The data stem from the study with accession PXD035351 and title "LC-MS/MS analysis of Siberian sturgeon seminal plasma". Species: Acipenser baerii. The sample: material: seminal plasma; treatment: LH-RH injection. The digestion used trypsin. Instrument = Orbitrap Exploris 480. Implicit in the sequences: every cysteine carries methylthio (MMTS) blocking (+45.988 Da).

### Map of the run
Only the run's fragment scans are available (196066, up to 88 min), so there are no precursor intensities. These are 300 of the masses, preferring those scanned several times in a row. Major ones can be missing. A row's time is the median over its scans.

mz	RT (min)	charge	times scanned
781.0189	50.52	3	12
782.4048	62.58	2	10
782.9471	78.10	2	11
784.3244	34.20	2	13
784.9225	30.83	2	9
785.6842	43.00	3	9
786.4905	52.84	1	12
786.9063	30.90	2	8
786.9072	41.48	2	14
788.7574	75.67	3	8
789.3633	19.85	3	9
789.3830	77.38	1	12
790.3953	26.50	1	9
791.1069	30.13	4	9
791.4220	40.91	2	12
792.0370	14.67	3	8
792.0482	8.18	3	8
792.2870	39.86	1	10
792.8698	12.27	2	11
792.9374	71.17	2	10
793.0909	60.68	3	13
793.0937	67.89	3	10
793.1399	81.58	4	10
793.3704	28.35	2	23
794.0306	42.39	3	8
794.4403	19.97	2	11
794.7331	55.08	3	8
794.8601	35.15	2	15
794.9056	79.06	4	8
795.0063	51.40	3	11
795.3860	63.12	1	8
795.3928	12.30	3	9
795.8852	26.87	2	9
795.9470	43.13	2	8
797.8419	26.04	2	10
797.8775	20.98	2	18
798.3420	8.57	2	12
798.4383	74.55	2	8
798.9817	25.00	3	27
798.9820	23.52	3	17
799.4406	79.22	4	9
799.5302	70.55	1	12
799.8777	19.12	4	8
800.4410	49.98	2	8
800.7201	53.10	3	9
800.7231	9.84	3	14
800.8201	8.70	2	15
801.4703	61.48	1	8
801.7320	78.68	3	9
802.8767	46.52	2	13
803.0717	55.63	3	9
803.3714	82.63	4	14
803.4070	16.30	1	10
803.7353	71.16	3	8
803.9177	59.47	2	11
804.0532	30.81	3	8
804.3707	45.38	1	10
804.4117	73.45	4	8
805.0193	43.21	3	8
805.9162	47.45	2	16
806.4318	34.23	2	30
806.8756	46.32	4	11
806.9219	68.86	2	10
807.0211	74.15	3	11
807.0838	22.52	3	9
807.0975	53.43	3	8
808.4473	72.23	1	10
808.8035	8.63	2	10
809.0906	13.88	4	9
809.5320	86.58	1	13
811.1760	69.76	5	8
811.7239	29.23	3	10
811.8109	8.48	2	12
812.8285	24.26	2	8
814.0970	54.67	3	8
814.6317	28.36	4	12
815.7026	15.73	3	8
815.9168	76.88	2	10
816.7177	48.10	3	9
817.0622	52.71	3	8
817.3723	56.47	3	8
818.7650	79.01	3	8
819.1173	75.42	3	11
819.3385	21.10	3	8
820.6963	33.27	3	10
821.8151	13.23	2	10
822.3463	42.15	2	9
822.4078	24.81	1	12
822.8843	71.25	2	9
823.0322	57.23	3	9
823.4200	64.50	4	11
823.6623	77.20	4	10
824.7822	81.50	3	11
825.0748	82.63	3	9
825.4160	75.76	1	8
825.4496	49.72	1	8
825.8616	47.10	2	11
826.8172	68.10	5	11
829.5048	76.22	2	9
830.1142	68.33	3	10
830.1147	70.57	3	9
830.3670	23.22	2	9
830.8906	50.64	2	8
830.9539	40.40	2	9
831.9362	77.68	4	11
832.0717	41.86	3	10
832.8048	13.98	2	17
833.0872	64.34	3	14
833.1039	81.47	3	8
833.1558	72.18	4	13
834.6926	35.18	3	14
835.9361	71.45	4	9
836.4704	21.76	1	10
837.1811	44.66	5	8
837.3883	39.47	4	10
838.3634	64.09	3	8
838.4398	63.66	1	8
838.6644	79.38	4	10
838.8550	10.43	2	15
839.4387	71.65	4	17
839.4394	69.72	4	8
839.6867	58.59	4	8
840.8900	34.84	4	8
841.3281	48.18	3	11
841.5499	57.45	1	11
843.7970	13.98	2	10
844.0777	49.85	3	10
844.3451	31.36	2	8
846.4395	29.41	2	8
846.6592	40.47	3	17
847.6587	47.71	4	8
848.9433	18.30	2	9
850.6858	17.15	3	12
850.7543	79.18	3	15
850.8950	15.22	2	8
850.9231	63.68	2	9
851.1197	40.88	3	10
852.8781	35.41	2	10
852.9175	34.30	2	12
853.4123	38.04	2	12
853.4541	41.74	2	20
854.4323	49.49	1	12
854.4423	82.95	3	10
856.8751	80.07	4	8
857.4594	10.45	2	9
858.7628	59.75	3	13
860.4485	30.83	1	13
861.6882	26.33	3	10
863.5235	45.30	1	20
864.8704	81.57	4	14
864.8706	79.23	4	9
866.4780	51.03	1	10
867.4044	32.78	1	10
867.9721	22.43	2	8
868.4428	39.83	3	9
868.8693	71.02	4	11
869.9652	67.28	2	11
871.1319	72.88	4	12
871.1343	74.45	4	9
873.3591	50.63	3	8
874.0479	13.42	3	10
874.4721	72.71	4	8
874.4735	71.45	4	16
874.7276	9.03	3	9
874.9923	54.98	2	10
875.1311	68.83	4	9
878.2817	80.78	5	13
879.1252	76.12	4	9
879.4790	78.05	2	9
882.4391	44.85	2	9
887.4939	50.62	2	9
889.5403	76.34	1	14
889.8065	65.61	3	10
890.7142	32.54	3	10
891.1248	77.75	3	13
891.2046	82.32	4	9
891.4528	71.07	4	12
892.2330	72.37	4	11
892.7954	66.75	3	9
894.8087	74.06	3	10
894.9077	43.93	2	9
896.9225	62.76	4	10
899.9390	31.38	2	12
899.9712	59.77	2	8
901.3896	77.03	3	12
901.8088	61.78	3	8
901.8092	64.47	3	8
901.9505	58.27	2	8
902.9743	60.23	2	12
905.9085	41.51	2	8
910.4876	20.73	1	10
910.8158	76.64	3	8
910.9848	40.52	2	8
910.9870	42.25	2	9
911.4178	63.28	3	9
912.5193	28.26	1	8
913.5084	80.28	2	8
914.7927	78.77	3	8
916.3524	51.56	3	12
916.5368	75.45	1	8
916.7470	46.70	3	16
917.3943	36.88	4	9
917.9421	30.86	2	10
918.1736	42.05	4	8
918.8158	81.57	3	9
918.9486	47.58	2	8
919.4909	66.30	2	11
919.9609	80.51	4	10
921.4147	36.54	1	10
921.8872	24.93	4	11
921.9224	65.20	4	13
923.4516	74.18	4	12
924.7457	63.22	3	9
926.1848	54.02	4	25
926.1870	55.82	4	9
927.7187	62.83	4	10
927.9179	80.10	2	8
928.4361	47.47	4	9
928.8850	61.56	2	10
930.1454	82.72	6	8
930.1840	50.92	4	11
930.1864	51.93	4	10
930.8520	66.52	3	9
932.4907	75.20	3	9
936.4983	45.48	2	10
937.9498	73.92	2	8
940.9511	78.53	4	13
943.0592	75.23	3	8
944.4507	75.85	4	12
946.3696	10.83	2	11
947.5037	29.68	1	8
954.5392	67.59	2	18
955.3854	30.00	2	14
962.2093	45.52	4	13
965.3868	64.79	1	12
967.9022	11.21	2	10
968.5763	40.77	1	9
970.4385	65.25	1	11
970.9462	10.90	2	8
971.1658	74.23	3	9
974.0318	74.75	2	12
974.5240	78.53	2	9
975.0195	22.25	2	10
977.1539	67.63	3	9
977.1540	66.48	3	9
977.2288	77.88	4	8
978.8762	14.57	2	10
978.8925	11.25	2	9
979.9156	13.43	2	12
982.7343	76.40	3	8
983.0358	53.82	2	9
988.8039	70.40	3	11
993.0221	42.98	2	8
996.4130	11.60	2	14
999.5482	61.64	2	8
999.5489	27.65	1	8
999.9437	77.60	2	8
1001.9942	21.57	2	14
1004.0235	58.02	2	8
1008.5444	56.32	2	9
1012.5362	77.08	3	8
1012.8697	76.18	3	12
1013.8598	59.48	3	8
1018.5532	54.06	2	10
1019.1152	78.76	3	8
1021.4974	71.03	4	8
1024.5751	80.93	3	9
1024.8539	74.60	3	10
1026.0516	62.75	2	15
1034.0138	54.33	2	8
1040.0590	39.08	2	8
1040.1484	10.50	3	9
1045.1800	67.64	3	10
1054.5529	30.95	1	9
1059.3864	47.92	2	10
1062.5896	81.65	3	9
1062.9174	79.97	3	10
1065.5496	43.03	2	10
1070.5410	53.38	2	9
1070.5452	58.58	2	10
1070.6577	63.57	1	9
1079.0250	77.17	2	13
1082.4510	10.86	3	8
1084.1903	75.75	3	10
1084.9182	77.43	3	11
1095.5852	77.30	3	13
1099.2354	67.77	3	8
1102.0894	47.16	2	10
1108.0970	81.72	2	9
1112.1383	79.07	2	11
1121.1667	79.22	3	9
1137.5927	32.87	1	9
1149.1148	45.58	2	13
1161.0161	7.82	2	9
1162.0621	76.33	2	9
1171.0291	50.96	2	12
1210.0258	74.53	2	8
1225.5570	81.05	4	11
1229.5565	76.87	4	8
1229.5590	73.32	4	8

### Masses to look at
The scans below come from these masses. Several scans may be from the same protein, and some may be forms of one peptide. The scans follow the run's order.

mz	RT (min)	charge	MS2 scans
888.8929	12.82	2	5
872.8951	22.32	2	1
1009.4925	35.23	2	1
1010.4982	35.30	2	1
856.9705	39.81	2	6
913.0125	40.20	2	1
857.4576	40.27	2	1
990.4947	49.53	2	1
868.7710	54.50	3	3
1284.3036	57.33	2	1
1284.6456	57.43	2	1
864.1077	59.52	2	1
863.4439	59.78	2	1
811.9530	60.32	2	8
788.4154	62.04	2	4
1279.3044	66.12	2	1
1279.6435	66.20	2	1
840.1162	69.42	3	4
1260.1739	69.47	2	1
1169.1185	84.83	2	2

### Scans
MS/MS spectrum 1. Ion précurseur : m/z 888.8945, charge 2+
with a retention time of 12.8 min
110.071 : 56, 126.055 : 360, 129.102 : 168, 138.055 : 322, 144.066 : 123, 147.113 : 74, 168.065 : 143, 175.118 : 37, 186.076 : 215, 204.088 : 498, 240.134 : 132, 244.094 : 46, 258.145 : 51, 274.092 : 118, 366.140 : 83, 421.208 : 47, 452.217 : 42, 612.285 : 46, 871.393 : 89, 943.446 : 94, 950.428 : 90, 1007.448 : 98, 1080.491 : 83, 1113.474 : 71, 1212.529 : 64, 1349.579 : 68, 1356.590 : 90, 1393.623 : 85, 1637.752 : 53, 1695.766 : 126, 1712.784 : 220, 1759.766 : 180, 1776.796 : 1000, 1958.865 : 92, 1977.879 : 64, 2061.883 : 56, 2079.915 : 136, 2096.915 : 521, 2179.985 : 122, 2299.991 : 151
Assignments: 147.113: y1 +K | 452.217: y4 +AM[+15.9949]S | 950.428: y9 | 1007.448: y10 +G | 258.145: b2 +EK | 421.208: b3 +Y | 129.102: y1-H2O | 943.446: y10-CH4SO | 240.134: b2-H2O
Likeliest peptide: EKYSDFGPDSQAAM[+15.9949]SK (90%)

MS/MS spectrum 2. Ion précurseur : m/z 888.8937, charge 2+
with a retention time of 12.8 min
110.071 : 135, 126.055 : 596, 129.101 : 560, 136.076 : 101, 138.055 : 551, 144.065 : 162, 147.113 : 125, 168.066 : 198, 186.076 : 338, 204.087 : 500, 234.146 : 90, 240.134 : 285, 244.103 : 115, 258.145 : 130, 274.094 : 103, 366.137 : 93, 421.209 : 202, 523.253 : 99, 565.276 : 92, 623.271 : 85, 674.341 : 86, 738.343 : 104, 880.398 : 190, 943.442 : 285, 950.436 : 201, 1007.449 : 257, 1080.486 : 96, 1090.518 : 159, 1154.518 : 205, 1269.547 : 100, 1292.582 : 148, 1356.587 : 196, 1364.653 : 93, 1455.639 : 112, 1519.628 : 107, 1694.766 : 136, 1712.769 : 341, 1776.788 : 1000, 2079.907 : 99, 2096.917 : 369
The same precursor as scan 1 and at about the same time. Recurring here: that scan's b2, b3, y1, y9 and y10.
Assignments: 147.113: y1 +K | 234.146: y2 +S | 523.253: y5 +AAM[+15.9949] | 738.343: y7 +SQ | 950.436: y9 +PD | 1007.449: y10 +G | 1154.518: y11 +F | 1269.547: y12 +D | 1356.587: y13 +S | 1519.628: y14 +Y | 258.145: b2 +EK | 421.209: b3 +Y | 623.271: b5 +SD | 1090.518: y11-CH4SO | 1292.582: y13-CH4SO | 1455.639: y14-CH4SO | 240.134: b2-H2O | 1776.788: parent | 136.076: imm(Y)
Likeliest peptide: EKYSDFGPDSQAAM[+15.9949]SK (99%)

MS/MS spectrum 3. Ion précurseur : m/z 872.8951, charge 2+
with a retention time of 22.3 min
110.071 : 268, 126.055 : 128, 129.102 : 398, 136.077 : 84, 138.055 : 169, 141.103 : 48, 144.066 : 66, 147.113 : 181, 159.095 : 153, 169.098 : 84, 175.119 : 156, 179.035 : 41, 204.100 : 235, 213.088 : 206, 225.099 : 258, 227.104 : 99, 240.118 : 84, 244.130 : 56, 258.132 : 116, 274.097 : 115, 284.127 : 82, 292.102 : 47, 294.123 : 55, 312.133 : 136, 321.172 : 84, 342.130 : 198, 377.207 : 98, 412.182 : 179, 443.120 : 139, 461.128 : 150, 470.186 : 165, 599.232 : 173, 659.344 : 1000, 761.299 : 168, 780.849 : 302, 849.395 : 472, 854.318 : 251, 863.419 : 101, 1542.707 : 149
Assignments: none made
Likeliest peptide: no peptide assigned

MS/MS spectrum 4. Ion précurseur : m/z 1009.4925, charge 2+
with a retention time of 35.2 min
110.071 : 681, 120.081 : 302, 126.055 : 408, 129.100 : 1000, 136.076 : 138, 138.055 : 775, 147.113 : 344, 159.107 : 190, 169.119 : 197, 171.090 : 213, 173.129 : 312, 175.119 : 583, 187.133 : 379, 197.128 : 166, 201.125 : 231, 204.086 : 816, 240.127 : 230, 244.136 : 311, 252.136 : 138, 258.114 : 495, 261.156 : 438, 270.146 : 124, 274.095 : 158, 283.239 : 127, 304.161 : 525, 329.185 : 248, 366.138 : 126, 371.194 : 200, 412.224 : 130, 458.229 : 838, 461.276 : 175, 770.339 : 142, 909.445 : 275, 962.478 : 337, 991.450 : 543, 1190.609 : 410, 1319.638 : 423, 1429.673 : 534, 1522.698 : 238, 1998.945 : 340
Assignments: 147.113: y1 +K | 261.156: y2 +N | 461.276: y4 +SL | 962.478: y8 | 1190.609: y10 +LD | 1319.638: y11 +E | 909.445: y15^2+ | 201.125: b2 +SL | 329.185: b3 +Q | 458.229: b4 +E | 1429.673: y12-H2O | 173.129: a2 | 371.194: int. LQE
Likeliest peptide: SLQEIQELDKEDESLNK (90%)

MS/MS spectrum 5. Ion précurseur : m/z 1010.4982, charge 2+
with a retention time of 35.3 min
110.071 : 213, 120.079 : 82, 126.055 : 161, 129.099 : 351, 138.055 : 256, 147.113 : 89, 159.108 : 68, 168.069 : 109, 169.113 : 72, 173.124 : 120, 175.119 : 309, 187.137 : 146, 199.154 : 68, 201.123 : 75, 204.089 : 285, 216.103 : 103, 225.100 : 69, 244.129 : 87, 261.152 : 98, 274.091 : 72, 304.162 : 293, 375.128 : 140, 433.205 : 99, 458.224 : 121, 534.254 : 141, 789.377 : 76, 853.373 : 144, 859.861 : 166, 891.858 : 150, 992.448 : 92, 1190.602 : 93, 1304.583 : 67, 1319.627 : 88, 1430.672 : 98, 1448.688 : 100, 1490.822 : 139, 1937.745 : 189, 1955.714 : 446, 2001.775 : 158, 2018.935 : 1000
Assignments: 147.113: y1 +K | 261.152: y2 +N | 1190.602: y10 | 1319.627: y11 +E | 1448.688: y12 +Q[+0.9840] | 201.123: b2 +SL | 458.224: b4 +QE | 244.129: y2-NH3 | 1430.672: y12-H2O
Likeliest peptide: SLQEIQ[+0.9840]ELDKEDESLNK at M+1 (45%); or SLQEIQELDKEDESLNK at M+2 (45%)
Either deamidation, or the instrument picked a heavier isotope.

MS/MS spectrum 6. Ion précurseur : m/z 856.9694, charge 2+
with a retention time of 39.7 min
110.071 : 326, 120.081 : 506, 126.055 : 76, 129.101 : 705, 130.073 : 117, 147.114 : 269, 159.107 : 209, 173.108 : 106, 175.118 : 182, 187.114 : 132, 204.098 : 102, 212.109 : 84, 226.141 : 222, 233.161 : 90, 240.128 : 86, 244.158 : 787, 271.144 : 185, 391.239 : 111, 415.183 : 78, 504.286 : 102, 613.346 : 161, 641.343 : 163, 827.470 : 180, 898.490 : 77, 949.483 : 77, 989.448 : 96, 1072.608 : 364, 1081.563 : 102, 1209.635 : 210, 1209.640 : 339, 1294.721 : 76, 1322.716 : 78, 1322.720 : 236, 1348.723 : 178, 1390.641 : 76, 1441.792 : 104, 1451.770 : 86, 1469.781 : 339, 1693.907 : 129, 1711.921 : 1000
Assignments: 147.114: y1 +K | 391.239: y3 +FP | 1072.608: y9 | 504.286: b4 | 641.343: b5 +H | 1081.563: b9 | 1209.635: b10 +Q | 1322.716: b11 +L | 1469.781: b12 +F | 1451.770: b12-H2O | 233.161: a2 | 613.346: a5 | 1294.721: a11 | 1441.792: a12 | 110.071: imm(H) | 120.081: imm(F)
Likeliest peptide: LFKDHPETLQLFPK (99%)

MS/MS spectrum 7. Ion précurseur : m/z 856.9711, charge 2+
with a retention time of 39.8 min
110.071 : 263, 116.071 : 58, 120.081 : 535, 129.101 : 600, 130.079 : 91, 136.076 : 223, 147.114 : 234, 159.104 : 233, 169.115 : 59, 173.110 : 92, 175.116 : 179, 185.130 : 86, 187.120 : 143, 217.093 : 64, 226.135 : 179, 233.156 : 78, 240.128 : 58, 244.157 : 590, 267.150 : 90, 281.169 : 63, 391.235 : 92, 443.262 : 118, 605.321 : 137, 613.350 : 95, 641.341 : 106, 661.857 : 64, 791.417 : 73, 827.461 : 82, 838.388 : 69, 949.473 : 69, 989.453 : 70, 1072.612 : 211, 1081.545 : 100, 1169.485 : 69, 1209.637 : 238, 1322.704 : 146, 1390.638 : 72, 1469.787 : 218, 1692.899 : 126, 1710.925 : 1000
The same precursor as scan 6 and at about the same time. Recurring here: that scan's b5, b10, b11, b12, y1, y3 and y9.
Assignments: 147.114: y1 +K | 391.235: y3 +FP | 1072.612: y9 | 641.341: b5 | 1209.637: b10 | 605.321: b10^2+ | 1322.704: b11 +L | 661.857: b11^2+ | 1469.787: b12 +F | 791.417: y13-H2O^2+ | 613.350: a5 | 110.071: imm(H) | 120.081: imm(F)
Likeliest peptide: LFKDHPETLQLFPK (90%)

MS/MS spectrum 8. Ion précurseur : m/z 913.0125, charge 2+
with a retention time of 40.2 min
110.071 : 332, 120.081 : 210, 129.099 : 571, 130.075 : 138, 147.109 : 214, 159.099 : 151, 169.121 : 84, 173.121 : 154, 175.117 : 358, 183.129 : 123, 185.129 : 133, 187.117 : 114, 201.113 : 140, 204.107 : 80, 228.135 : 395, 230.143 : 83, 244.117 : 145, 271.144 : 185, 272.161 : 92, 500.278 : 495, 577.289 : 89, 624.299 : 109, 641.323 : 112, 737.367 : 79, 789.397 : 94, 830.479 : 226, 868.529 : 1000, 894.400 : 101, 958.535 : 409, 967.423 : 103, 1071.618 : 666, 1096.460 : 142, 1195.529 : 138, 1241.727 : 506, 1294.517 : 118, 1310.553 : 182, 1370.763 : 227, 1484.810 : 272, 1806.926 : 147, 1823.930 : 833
Assignments: 175.117: y1 +R | 500.278: y4 +PLD | 830.479: y7 +TTK | 958.535: y8 +Q | 1071.618: y9 +I | 1241.727: y11 +GI | 1370.763: y12 +E | 1484.810: y13 +N | 228.135: b2 +IN | 641.323: b6 | 624.299: b6-NH3
Likeliest peptide: INLNEGIIQTTKPLDR (99%)

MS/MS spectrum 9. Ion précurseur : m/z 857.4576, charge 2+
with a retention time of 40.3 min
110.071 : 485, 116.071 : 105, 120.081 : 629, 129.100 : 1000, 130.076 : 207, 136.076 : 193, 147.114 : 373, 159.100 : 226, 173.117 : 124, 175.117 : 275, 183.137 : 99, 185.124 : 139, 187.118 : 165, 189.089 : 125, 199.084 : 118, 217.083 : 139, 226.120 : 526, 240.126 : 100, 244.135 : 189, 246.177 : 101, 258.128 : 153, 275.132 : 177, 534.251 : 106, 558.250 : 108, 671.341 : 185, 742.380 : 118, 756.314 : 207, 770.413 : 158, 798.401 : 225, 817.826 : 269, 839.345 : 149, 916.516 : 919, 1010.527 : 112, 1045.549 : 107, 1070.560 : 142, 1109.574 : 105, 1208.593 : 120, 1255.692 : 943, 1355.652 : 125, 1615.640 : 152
Assignments: 147.114: y1 +K | 246.177: y2 +V | 916.516: y8 | 1045.549: y9 +E | 1255.692: y11 +PL | 217.083: b2 +DT | 798.401: b7 | 1208.593: b11 | 1355.652: b12 +F | 189.089: a2 | 671.341: int. PPSEFI | 120.081: imm(F)
Likeliest peptide: DTNKPLEPPSEFIVK (99%)

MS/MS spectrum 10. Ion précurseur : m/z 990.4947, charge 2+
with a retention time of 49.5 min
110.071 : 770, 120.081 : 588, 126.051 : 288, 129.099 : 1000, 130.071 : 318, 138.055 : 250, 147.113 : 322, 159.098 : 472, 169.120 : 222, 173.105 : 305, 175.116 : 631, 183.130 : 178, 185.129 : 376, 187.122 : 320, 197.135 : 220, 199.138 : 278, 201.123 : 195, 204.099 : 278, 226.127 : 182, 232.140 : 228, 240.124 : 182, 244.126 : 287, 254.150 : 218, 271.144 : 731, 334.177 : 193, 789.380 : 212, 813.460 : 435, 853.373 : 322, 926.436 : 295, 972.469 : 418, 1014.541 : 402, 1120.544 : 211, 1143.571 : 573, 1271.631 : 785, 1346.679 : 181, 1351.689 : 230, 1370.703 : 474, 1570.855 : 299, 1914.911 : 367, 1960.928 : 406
Assignments: 175.116: y1 +R | 232.140: y2 +G | 813.460: y8 | 1014.541: y10 +NS | 1143.571: y11 +E | 1271.631: y12 +Q | 1370.703: y13 +V | 334.177: b3 +GYI | 120.081: imm(F)
Likeliest peptide: GYIFEVQENSPANTVVGR (90%)

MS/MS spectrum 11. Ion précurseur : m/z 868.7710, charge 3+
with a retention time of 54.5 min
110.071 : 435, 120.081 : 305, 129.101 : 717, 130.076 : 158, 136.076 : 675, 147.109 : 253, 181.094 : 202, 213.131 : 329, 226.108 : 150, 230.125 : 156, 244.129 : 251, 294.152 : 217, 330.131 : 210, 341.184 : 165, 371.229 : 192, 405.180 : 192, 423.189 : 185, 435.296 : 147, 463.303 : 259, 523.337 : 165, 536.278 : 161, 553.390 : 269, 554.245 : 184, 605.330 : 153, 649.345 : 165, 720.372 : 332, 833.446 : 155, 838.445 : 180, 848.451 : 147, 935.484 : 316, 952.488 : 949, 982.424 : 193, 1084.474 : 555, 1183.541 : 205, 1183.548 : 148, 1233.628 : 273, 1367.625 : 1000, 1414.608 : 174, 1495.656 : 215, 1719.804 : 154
Assignments: 294.152: y2 +M[+15.9949]K | 423.189: y3 +E | 536.278: y4 +I | 463.303: b4 | 838.445: b7 +PDY | 952.488: b8 +N | 129.101: y1-H2O | 405.180: y3-H2O | 1233.628: b11-H2O | 110.071: imm(H) | 136.076: imm(Y)
Likeliest peptide: VIIHPDYNPTTYQNDIALIEM[+15.9949]K (90%)

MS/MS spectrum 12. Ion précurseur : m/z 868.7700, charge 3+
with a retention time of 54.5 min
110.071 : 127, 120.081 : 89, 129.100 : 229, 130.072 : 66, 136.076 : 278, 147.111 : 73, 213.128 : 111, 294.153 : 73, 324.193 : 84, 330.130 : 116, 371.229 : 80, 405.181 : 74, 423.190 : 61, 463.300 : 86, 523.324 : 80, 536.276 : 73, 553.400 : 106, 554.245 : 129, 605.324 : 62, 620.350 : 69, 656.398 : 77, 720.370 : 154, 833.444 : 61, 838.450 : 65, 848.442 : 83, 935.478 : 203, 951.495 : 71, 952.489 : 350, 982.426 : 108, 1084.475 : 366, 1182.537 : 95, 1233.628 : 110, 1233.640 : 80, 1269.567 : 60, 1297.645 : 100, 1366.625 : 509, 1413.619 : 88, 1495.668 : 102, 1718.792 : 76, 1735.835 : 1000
Same precursor as scan 11 and at about the same time. Shared peaks include that scan's b4, b7, b8, y2, y3 and y4.
Assignments: 147.111: y1 +K | 294.153: y2 +M[+15.9949] | 423.190: y3 +E | 536.276: y4 +I | 463.300: b4 | 838.450: b7 +PDY | 952.489: b8 +N | 405.181: y3-H2O | 656.398: y6-CH4SO | 935.478: b8-NH3 | 1233.628: b11-H2O | 110.071: imm(H) | 136.076: imm(Y)
Likeliest peptide: VIIHPDYNPTTYQNDIALIEM[+15.9949]K (90%)

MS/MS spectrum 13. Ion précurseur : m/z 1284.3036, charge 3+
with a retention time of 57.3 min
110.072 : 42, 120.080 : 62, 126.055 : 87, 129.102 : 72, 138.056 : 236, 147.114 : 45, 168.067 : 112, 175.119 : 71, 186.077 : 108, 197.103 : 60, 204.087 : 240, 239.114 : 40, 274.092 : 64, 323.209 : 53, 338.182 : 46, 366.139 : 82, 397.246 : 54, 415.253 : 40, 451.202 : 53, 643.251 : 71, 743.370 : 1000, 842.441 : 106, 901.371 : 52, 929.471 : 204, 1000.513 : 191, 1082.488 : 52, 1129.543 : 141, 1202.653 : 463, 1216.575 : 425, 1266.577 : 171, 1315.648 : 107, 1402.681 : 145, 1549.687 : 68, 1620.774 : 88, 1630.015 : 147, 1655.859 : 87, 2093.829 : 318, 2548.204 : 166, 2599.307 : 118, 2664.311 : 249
Assignments: 175.119: y1 +R | 743.370: y7 | 842.441: y8 +V | 929.471: y9 +S | 1000.513: y10 +A | 1129.543: y11 +E | 1216.575: y12 +S | 1315.648: y13 +V | 1402.681: y14 +S | 1549.687: y15 +M[+15.9949] | 1620.774: y16 +A | 2664.311: y25 | 415.253: b4 | 1655.859: b15 | 397.246: b4-H2O | 323.209: int. PPK | 120.080: imm(F)
Likeliest peptide: VTITLTDVNDNPPKFPQSVYAM[+15.9949]SVSEASVPGEEVGR at M+1 (85%)

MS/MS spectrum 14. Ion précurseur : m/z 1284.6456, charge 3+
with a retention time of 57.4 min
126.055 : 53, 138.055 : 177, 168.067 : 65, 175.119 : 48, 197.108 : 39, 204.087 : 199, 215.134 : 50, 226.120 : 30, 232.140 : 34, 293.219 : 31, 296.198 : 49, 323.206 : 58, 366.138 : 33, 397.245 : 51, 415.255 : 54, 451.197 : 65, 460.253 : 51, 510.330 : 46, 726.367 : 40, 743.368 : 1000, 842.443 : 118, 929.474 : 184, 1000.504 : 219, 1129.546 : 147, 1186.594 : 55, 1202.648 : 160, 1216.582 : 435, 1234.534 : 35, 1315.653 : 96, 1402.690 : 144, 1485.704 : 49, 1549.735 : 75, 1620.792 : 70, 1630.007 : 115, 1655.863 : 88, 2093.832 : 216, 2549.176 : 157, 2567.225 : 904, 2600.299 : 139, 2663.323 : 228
Assignments: 175.119: y1 +R | 232.140: y2 +G | 460.253: y4 +EV | 743.368: y7 +PGE | 842.443: y8 +V | 929.474: y9 +S | 1000.504: y10 +A | 1129.546: y11 +E | 1216.582: y12 +S | 1315.653: y13 +V | 1402.690: y14 +S | 1549.735: y15 +M[+15.9949] | 2567.225: y24 | 415.255: b4 | 1186.594: b11 | 1655.863: b15 | 2600.299: y25-CH4SO | 296.198: b3-H2O | 397.245: b4-H2O | 510.330: b5-H2O | 226.120: int. PQ | 323.206: int. PPK
Likeliest peptide: VTITLTDVNDNPPKFPQSVYAM[+15.9949]SVSEASVPGEEVGR at M+2 (85%)

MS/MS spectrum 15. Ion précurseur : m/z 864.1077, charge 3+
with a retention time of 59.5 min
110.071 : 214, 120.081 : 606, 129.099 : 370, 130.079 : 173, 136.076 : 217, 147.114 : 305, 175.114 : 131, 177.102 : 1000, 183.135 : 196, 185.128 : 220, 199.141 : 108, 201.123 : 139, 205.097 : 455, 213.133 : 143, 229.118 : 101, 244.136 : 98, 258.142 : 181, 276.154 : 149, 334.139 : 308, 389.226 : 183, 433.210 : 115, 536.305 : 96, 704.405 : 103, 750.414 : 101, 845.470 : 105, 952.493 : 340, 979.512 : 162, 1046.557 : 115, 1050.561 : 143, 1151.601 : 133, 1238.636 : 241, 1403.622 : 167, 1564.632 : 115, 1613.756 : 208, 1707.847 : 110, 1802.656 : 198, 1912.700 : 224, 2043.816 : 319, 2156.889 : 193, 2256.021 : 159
Assignments: 147.114: y1 +K | 704.405: y6 | 1046.557: y9 +NDI | 952.493: b8 | 110.071: imm(H) | 136.076: imm(Y)
Likeliest peptide: VIIHPDYNPTTYQNDIALIEMK at M+2 (55%)

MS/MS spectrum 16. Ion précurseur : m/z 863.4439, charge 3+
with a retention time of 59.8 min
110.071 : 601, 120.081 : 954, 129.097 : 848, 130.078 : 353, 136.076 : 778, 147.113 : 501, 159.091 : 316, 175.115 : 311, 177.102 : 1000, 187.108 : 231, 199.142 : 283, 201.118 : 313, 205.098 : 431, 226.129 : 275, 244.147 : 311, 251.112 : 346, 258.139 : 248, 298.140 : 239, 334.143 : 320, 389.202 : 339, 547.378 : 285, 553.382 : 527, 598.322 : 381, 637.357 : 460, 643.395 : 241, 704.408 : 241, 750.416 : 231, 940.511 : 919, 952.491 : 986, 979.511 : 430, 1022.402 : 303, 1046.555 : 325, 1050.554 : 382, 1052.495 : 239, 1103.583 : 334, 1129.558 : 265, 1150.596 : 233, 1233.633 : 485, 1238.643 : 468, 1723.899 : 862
Assignments: 147.113: y1 +K | 704.408: y6 | 1046.555: y9 +NDI | 952.491: b8 | 1150.596: b10 +PT | 1233.633: b11-H2O | 110.071: imm(H) | 136.076: imm(Y)
Likeliest peptide: VIIHPDYNPTTYQNDIALIEMK (60%)

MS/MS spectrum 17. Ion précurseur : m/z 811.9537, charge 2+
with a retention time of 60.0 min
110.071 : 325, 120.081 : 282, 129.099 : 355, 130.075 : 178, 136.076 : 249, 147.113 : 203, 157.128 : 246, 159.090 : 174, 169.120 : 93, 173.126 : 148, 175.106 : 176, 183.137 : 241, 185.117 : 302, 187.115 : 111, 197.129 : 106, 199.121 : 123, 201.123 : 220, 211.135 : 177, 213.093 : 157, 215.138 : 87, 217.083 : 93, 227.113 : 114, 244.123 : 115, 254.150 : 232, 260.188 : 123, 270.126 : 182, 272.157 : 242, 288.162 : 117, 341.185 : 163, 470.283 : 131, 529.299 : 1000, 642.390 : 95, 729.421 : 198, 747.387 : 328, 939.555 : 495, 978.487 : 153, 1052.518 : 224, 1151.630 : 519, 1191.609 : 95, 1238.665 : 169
Assignments: 147.113: y1 +K | 529.299: y5 | 642.390: y6 +I | 729.421: y7 +S | 939.555: y9 +PI | 470.283: y9^2+ | 1151.630: y11 +PD | 1238.665: y12 +S | 272.157: b3 +ALS | 254.150: b3-H2O
Likeliest peptide: ALSLSPDPISIPGDLK (99%)

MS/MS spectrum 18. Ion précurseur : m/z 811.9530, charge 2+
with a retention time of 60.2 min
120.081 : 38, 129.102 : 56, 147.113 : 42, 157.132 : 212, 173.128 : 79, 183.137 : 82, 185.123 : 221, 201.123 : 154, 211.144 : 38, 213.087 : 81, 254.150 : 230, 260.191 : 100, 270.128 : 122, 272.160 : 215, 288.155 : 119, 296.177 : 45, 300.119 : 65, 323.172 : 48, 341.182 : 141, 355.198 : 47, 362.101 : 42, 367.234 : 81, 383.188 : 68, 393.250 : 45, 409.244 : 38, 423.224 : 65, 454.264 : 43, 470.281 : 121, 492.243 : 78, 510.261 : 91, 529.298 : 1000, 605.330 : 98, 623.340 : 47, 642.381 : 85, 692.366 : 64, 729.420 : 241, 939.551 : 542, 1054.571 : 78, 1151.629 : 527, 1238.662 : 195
Same precursor as scan 17 and at about the same time. Shared peaks include scan 17's y1, y5, y6, y7, y9, y9^2+, y11 and y12.
Assignments: 147.113: y1 +K | 529.298: y5 | 642.381: y6 +I | 729.420: y7 +S | 939.551: y9 +PI | 470.281: y9^2+ | 1054.571: y10 +D | 1151.629: y11 +P | 1238.662: y12 +S | 272.160: b3 +ALS | 129.102: y1-H2O | 254.150: b3-H2O | 367.234: b4-H2O | 454.264: b5-H2O | 157.132: a2 | 173.128: int. LS-CO | 201.123: int. LS | 211.144: int. PI | 213.087: int. PD | 288.155: int. SLS | 300.119: int. SPD | 355.198: int. SIPG | 423.224: int. PDPI | 623.340: int. PDPISI
Likeliest peptide: ALSLSPDPISIPGDLK (99%)

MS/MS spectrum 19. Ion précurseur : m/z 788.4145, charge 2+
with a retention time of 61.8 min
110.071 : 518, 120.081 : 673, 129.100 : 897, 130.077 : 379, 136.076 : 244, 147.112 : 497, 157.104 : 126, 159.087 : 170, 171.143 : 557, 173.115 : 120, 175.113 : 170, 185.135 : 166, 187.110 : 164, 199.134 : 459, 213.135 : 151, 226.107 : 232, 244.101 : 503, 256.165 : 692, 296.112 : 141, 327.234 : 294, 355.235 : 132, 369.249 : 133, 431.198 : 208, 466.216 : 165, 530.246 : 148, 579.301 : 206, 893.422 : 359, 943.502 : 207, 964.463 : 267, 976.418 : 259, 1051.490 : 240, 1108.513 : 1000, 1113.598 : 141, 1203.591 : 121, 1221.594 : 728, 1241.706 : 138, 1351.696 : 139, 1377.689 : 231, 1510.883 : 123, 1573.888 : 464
Assignments: 147.112: y1 +K | 466.216: y4 +GCL | 579.301: y5 +L | 893.422: y8 +GQE | 964.463: y9 +A | 1051.490: y10 +S | 1108.513: y11 +G | 1221.594: y12 +L | 1377.689: y14 +GV | 256.165: b3 +VVG | 355.235: b4 +V | 1203.591: y12-H2O | 369.249: int. VGVL
Likeliest peptide: VVGVLGSAGQELGCLK (99%)

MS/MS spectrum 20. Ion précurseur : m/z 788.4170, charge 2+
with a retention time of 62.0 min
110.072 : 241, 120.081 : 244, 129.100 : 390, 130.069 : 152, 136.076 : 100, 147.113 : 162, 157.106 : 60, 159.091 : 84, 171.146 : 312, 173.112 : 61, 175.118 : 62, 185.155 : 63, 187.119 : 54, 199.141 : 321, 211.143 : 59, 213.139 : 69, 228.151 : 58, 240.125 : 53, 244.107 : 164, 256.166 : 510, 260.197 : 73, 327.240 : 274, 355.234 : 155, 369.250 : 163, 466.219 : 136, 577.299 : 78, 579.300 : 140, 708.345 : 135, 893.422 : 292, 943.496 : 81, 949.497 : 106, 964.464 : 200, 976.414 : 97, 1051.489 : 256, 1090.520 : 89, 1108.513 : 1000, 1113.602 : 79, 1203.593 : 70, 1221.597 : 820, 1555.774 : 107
The same precursor as scan 19 and at about the same time. The peaks in common include that scan's y1, y4, y5, y8, y9, y10, y11 and y12.
Assignments: 147.113: y1 +K | 260.197: y2 +L | 466.219: y4 +GC | 579.300: y5 +L | 708.345: y6 +E | 893.422: y8 +GQ | 964.464: y9 +A | 1051.489: y10 +S | 1108.513: y11 +G | 1221.597: y12 +L | 256.166: b3 +VVG | 355.234: b4 +V | 1203.593: y12-H2O | 171.146: a2 | 327.240: a4 | 369.250: int. VGVL
Likeliest peptide: VVGVLGSAGQELGCLK (99%)

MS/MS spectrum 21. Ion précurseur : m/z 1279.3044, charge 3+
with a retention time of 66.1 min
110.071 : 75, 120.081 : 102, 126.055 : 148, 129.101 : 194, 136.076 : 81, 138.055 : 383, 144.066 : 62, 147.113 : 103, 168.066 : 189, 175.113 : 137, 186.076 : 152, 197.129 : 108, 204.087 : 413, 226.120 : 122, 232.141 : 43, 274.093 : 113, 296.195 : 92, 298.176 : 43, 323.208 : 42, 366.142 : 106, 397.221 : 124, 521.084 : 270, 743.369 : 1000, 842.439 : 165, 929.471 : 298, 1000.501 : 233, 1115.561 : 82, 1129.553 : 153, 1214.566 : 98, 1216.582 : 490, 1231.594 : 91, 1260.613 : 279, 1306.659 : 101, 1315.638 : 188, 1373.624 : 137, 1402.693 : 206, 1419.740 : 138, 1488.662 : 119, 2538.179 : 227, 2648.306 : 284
Assignments: 232.141: y2 +GR | 743.369: y7 | 842.439: y8 +V | 929.471: y9 +S | 1000.501: y10 +A | 1129.553: y11 +E | 1216.582: y12 +S | 1402.693: y14 +SV | 2648.306: y25 | 296.195: b3-H2O | 197.129: int. VP | 226.120: int. PQ | 323.208: int. PPK | 120.081: imm(F) | 136.076: imm(Y)
Likeliest peptide: VTITLTDVNDNPPKFPQSVYAMSVSEASVPGEEVGR at M+2 (75%); or VTITLTDVNDN[+0.9840]PPKFPQSVYAMSVSEASVPGEEVGR at M+1 (5%); or VTITLTDVN[+0.9840]DNPPKFPQSVYAMSVSEASVPGEEVGR at M+1 (5%)
Either deamidation, or the instrument picked a heavier isotope.

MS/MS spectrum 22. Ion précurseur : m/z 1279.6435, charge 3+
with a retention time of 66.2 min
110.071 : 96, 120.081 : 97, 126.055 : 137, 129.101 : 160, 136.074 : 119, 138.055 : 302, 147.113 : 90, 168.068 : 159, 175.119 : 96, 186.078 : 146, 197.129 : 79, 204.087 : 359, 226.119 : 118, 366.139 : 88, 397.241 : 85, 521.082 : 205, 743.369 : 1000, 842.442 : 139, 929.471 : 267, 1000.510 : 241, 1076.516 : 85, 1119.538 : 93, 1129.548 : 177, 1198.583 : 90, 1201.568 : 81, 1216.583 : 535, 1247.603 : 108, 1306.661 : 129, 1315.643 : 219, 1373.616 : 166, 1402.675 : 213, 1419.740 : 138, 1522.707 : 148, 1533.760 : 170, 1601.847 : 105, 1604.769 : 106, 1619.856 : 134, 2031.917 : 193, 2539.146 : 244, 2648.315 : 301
Assignments: 175.119: y1 +R | 743.369: y7 | 842.442: y8 +V | 929.471: y9 +S | 1000.510: y10 +A | 1129.548: y11 +E | 1216.583: y12 +S | 1315.643: y13 +V | 1402.675: y14 +S | 1604.769: y16 +AM | 2648.315: y25 | 1198.583: y12-H2O | 397.241: b4-H2O | 197.129: int. VP | 226.119: int. PQ | 120.081: imm(F) | 136.074: imm(Y)
Likeliest peptide: VTITLTDVNDNPPKFPQSVYAMSVSEASVPGEEVGR at M+3 (75%); or VTITLTDVNDN[+0.9840]PPKFPQSVYAMSVSEASVPGEEVGR at M+2 (5%); or VTITLTDVN[+0.9840]DNPPKFPQSVYAMSVSEASVPGEEVGR at M+2 (5%)
Either deamidation, or the instrument picked a heavier isotope.

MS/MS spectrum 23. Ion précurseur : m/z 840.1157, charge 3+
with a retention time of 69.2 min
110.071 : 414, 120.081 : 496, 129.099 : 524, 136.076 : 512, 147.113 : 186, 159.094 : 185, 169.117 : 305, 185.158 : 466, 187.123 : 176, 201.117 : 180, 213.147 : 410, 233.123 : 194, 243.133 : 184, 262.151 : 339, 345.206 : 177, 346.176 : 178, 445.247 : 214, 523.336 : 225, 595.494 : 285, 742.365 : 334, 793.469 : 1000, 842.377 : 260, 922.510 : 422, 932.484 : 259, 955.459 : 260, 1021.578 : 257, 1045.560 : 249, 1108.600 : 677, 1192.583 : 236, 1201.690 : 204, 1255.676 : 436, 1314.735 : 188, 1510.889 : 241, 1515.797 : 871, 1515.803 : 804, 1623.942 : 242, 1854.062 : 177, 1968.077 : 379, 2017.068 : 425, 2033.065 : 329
Assignments: 793.469: y7 | 922.510: y8 +E | 1021.578: y9 +V | 1108.600: y10 +S | 1255.676: y11 +F | 1515.797: y13 +PY | 445.247: b4-H2O | 110.071: imm(H) | 120.081: imm(F) | 136.076: imm(Y)
Likeliest peptide: LVYSILEGQPYFSVEPHTGIIR (90%)

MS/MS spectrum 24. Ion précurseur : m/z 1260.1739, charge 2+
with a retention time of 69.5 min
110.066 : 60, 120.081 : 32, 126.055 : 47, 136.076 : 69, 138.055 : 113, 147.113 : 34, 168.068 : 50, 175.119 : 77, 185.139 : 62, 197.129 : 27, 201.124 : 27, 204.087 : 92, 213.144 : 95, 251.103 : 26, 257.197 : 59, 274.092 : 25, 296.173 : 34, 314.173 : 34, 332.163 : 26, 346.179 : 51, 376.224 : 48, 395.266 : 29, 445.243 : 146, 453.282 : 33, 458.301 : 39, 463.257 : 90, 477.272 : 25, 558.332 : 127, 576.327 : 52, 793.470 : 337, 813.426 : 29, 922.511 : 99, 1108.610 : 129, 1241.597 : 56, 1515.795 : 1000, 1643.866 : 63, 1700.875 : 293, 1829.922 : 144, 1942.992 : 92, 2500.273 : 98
Assignments: 175.119: y1 +R | 793.470: y7 | 922.511: y8 +E | 1108.610: y10 +SV | 1515.795: y13 +PYF | 1643.866: y14 +Q | 1700.875: y15 +G | 1829.922: y16 +E | 1942.992: y17 +L | 376.224: b3 +LVY | 463.257: b4 +S | 813.426: y14-H2O^2+ | 445.243: b4-H2O | 558.332: b5-H2O | 201.124: int. SI | 251.103: int. YS | 477.272: int. YSIL | 120.081: imm(F) | 136.076: imm(Y)
Likeliest peptide: LVYSILEGQPYFSVEPHTGIIR at M+1 (99%)

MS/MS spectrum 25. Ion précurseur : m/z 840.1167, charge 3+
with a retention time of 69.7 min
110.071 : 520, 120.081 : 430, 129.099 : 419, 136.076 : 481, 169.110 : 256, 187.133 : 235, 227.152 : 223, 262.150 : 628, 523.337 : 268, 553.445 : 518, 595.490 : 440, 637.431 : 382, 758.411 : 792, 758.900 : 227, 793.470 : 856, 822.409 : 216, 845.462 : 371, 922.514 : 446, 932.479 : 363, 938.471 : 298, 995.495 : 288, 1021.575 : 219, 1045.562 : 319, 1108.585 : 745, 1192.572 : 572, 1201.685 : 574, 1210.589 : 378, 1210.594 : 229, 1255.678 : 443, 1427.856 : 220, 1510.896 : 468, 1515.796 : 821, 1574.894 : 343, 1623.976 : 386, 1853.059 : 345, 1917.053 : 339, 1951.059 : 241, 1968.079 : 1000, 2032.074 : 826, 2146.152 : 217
Same precursor as scan 23 and at about the same time. The peaks in common include that scan's y7, y8, y9, y11 and y13.
Assignments: 793.470: y7 | 922.514: y8 +E | 1021.575: y9 +V | 1255.678: y11 +FS | 1515.796: y13 +PY | 758.411: y13^2+ | 110.071: imm(H) | 120.081: imm(F) | 136.076: imm(Y)
Likeliest peptide: LVYSILEGQPYFSVEPHTGIIR (60%)

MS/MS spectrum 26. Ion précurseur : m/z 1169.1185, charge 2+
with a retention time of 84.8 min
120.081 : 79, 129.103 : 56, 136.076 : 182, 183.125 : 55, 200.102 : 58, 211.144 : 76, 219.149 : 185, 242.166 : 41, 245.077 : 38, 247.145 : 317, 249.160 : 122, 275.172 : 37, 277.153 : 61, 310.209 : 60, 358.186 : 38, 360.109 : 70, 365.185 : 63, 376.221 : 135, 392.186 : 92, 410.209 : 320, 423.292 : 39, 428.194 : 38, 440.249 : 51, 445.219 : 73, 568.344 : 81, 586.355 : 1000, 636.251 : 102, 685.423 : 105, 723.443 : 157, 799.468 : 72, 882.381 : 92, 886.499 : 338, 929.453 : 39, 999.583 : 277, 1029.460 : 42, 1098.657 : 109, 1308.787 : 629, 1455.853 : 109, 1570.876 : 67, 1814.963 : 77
Assignments: 275.172: y2 +QK | 376.221: y3 +T | 586.355: y5 +PL | 685.423: y6 +V | 799.468: y7 +N | 886.499: y8 +S | 999.583: y9 +I | 1098.657: y10 +V | 1308.787: y12 +PL | 1455.853: y13 +F | 1570.876: y14 +D | 1814.963: y16 +DE | 247.145: b2 +FV | 410.209: b3 +Y | 882.381: b7 | 1029.460: b8 +F | 129.103: y1-H2O | 568.344: y5-H2O | 219.149: a2 | 211.144: int. PL | 245.077: int. DE | 249.160: int. YI-CO | 277.153: int. YI | 440.249: int. PLTQ | 120.081: imm(F) | 136.076: imm(Y)
Likeliest peptide: FVYIDEDFPLVISNVPLTQK (75%)

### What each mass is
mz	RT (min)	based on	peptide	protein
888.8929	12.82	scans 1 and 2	EKYSDFGPDSQAAM[+15.9949]SK	Myoglobin (A0AAD8CR12)
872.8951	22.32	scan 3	unlabelled	-
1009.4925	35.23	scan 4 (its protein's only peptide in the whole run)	SLQEIQELDKEDESLNK	Rho GDP-dissociation inhibitor 2 (A0A444UB99) (rests on one peptide)
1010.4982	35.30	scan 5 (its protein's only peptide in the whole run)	SLQEIQ[+0.9840]ELDKEDESLNK at M+1 (uncertain)	Rho GDP-dissociation inhibitor 2 (A0A444UB99) (rests on one peptide)
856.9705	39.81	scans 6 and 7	LFKDHPETLQLFPK	Myoglobin (A0AAD8CR12)
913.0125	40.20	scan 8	INLNEGIIQTTKPLDR	Cadherin-11 (A0A444U4I8)
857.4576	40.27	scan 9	DTNKPLEPPSEFIVK	Cadherin-11 (A0A444U4I8)
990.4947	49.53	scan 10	GYIFEVQENSPANTVVGR	Cadherin-11 (A0A444U4I8)
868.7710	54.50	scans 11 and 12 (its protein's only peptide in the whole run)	VIIHPDYNPTTYQNDIALIEM[+15.9949]K	CFI (rests on one peptide)
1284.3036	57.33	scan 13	VTITLTDVNDNPPKFPQSVYAM[+15.9949]SVSEASVPGEEVGR at M+1	Cadherin-11 (A0A444U4I8)
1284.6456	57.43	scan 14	VTITLTDVNDNPPKFPQSVYAM[+15.9949]SVSEASVPGEEVGR at M+2	Cadherin-11 (A0A444U4I8)
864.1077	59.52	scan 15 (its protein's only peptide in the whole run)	VIIHPDYNPTTYQNDIALIEMK at M+2 (uncertain)	CFI, if the peptide is right (rests on one peptide)
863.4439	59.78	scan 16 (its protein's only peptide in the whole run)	VIIHPDYNPTTYQNDIALIEMK (uncertain)	CFI, if the peptide is right (rests on one peptide)
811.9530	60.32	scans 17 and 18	ALSLSPDPISIPGDLK	Gm2a
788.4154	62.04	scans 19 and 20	VVGVLGSAGQELGCLK	Gm2a
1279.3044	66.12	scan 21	VTITLTDVNDNPPKFPQSVYAMSVSEASVPGEEVGR at M+2 (uncertain)	Cadherin-11 (A0A444U4I8)
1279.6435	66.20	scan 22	VTITLTDVNDNPPKFPQSVYAMSVSEASVPGEEVGR at M+3 (uncertain)	Cadherin-11 (A0A444U4I8)
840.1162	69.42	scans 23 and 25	LVYSILEGQPYFSVEPHTGIIR	Cadherin-11 (A0A444U4I8)
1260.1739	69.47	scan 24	LVYSILEGQPYFSVEPHTGIIR at M+1	Cadherin-11 (A0A444U4I8)
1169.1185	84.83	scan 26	FVYIDEDFPLVISNVPLTQK (uncertain)	-

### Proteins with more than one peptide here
- Scans 1, 2, 6 and 7: 2 peptides of Myoglobin (MB, A0AAD8CR12, Acipenser oxyrinchus). These scans cover residues 33-46 and 117-132 of its 152 residues.
- Scans 8, 9, 10, 13, 14, 21, 22, 23 and 24: 5 peptides of Cadherin-11 (EOD39_2057, A0A444U4I8, Acipenser ruthenus). These scans cover residues 135-149, 198-219, 255-290, 388-405 and 434-449 of its 797 residues. Scan 25 may belong here too.
- Scans 17, 18, 19 and 20: 2 peptides of Ganglioside GM2 activator-like (Gm2a, A0AAD8CWC0, Acipenser oxyrinchus). These scans cover residues 55-70 and 175-190 of its 198 residues.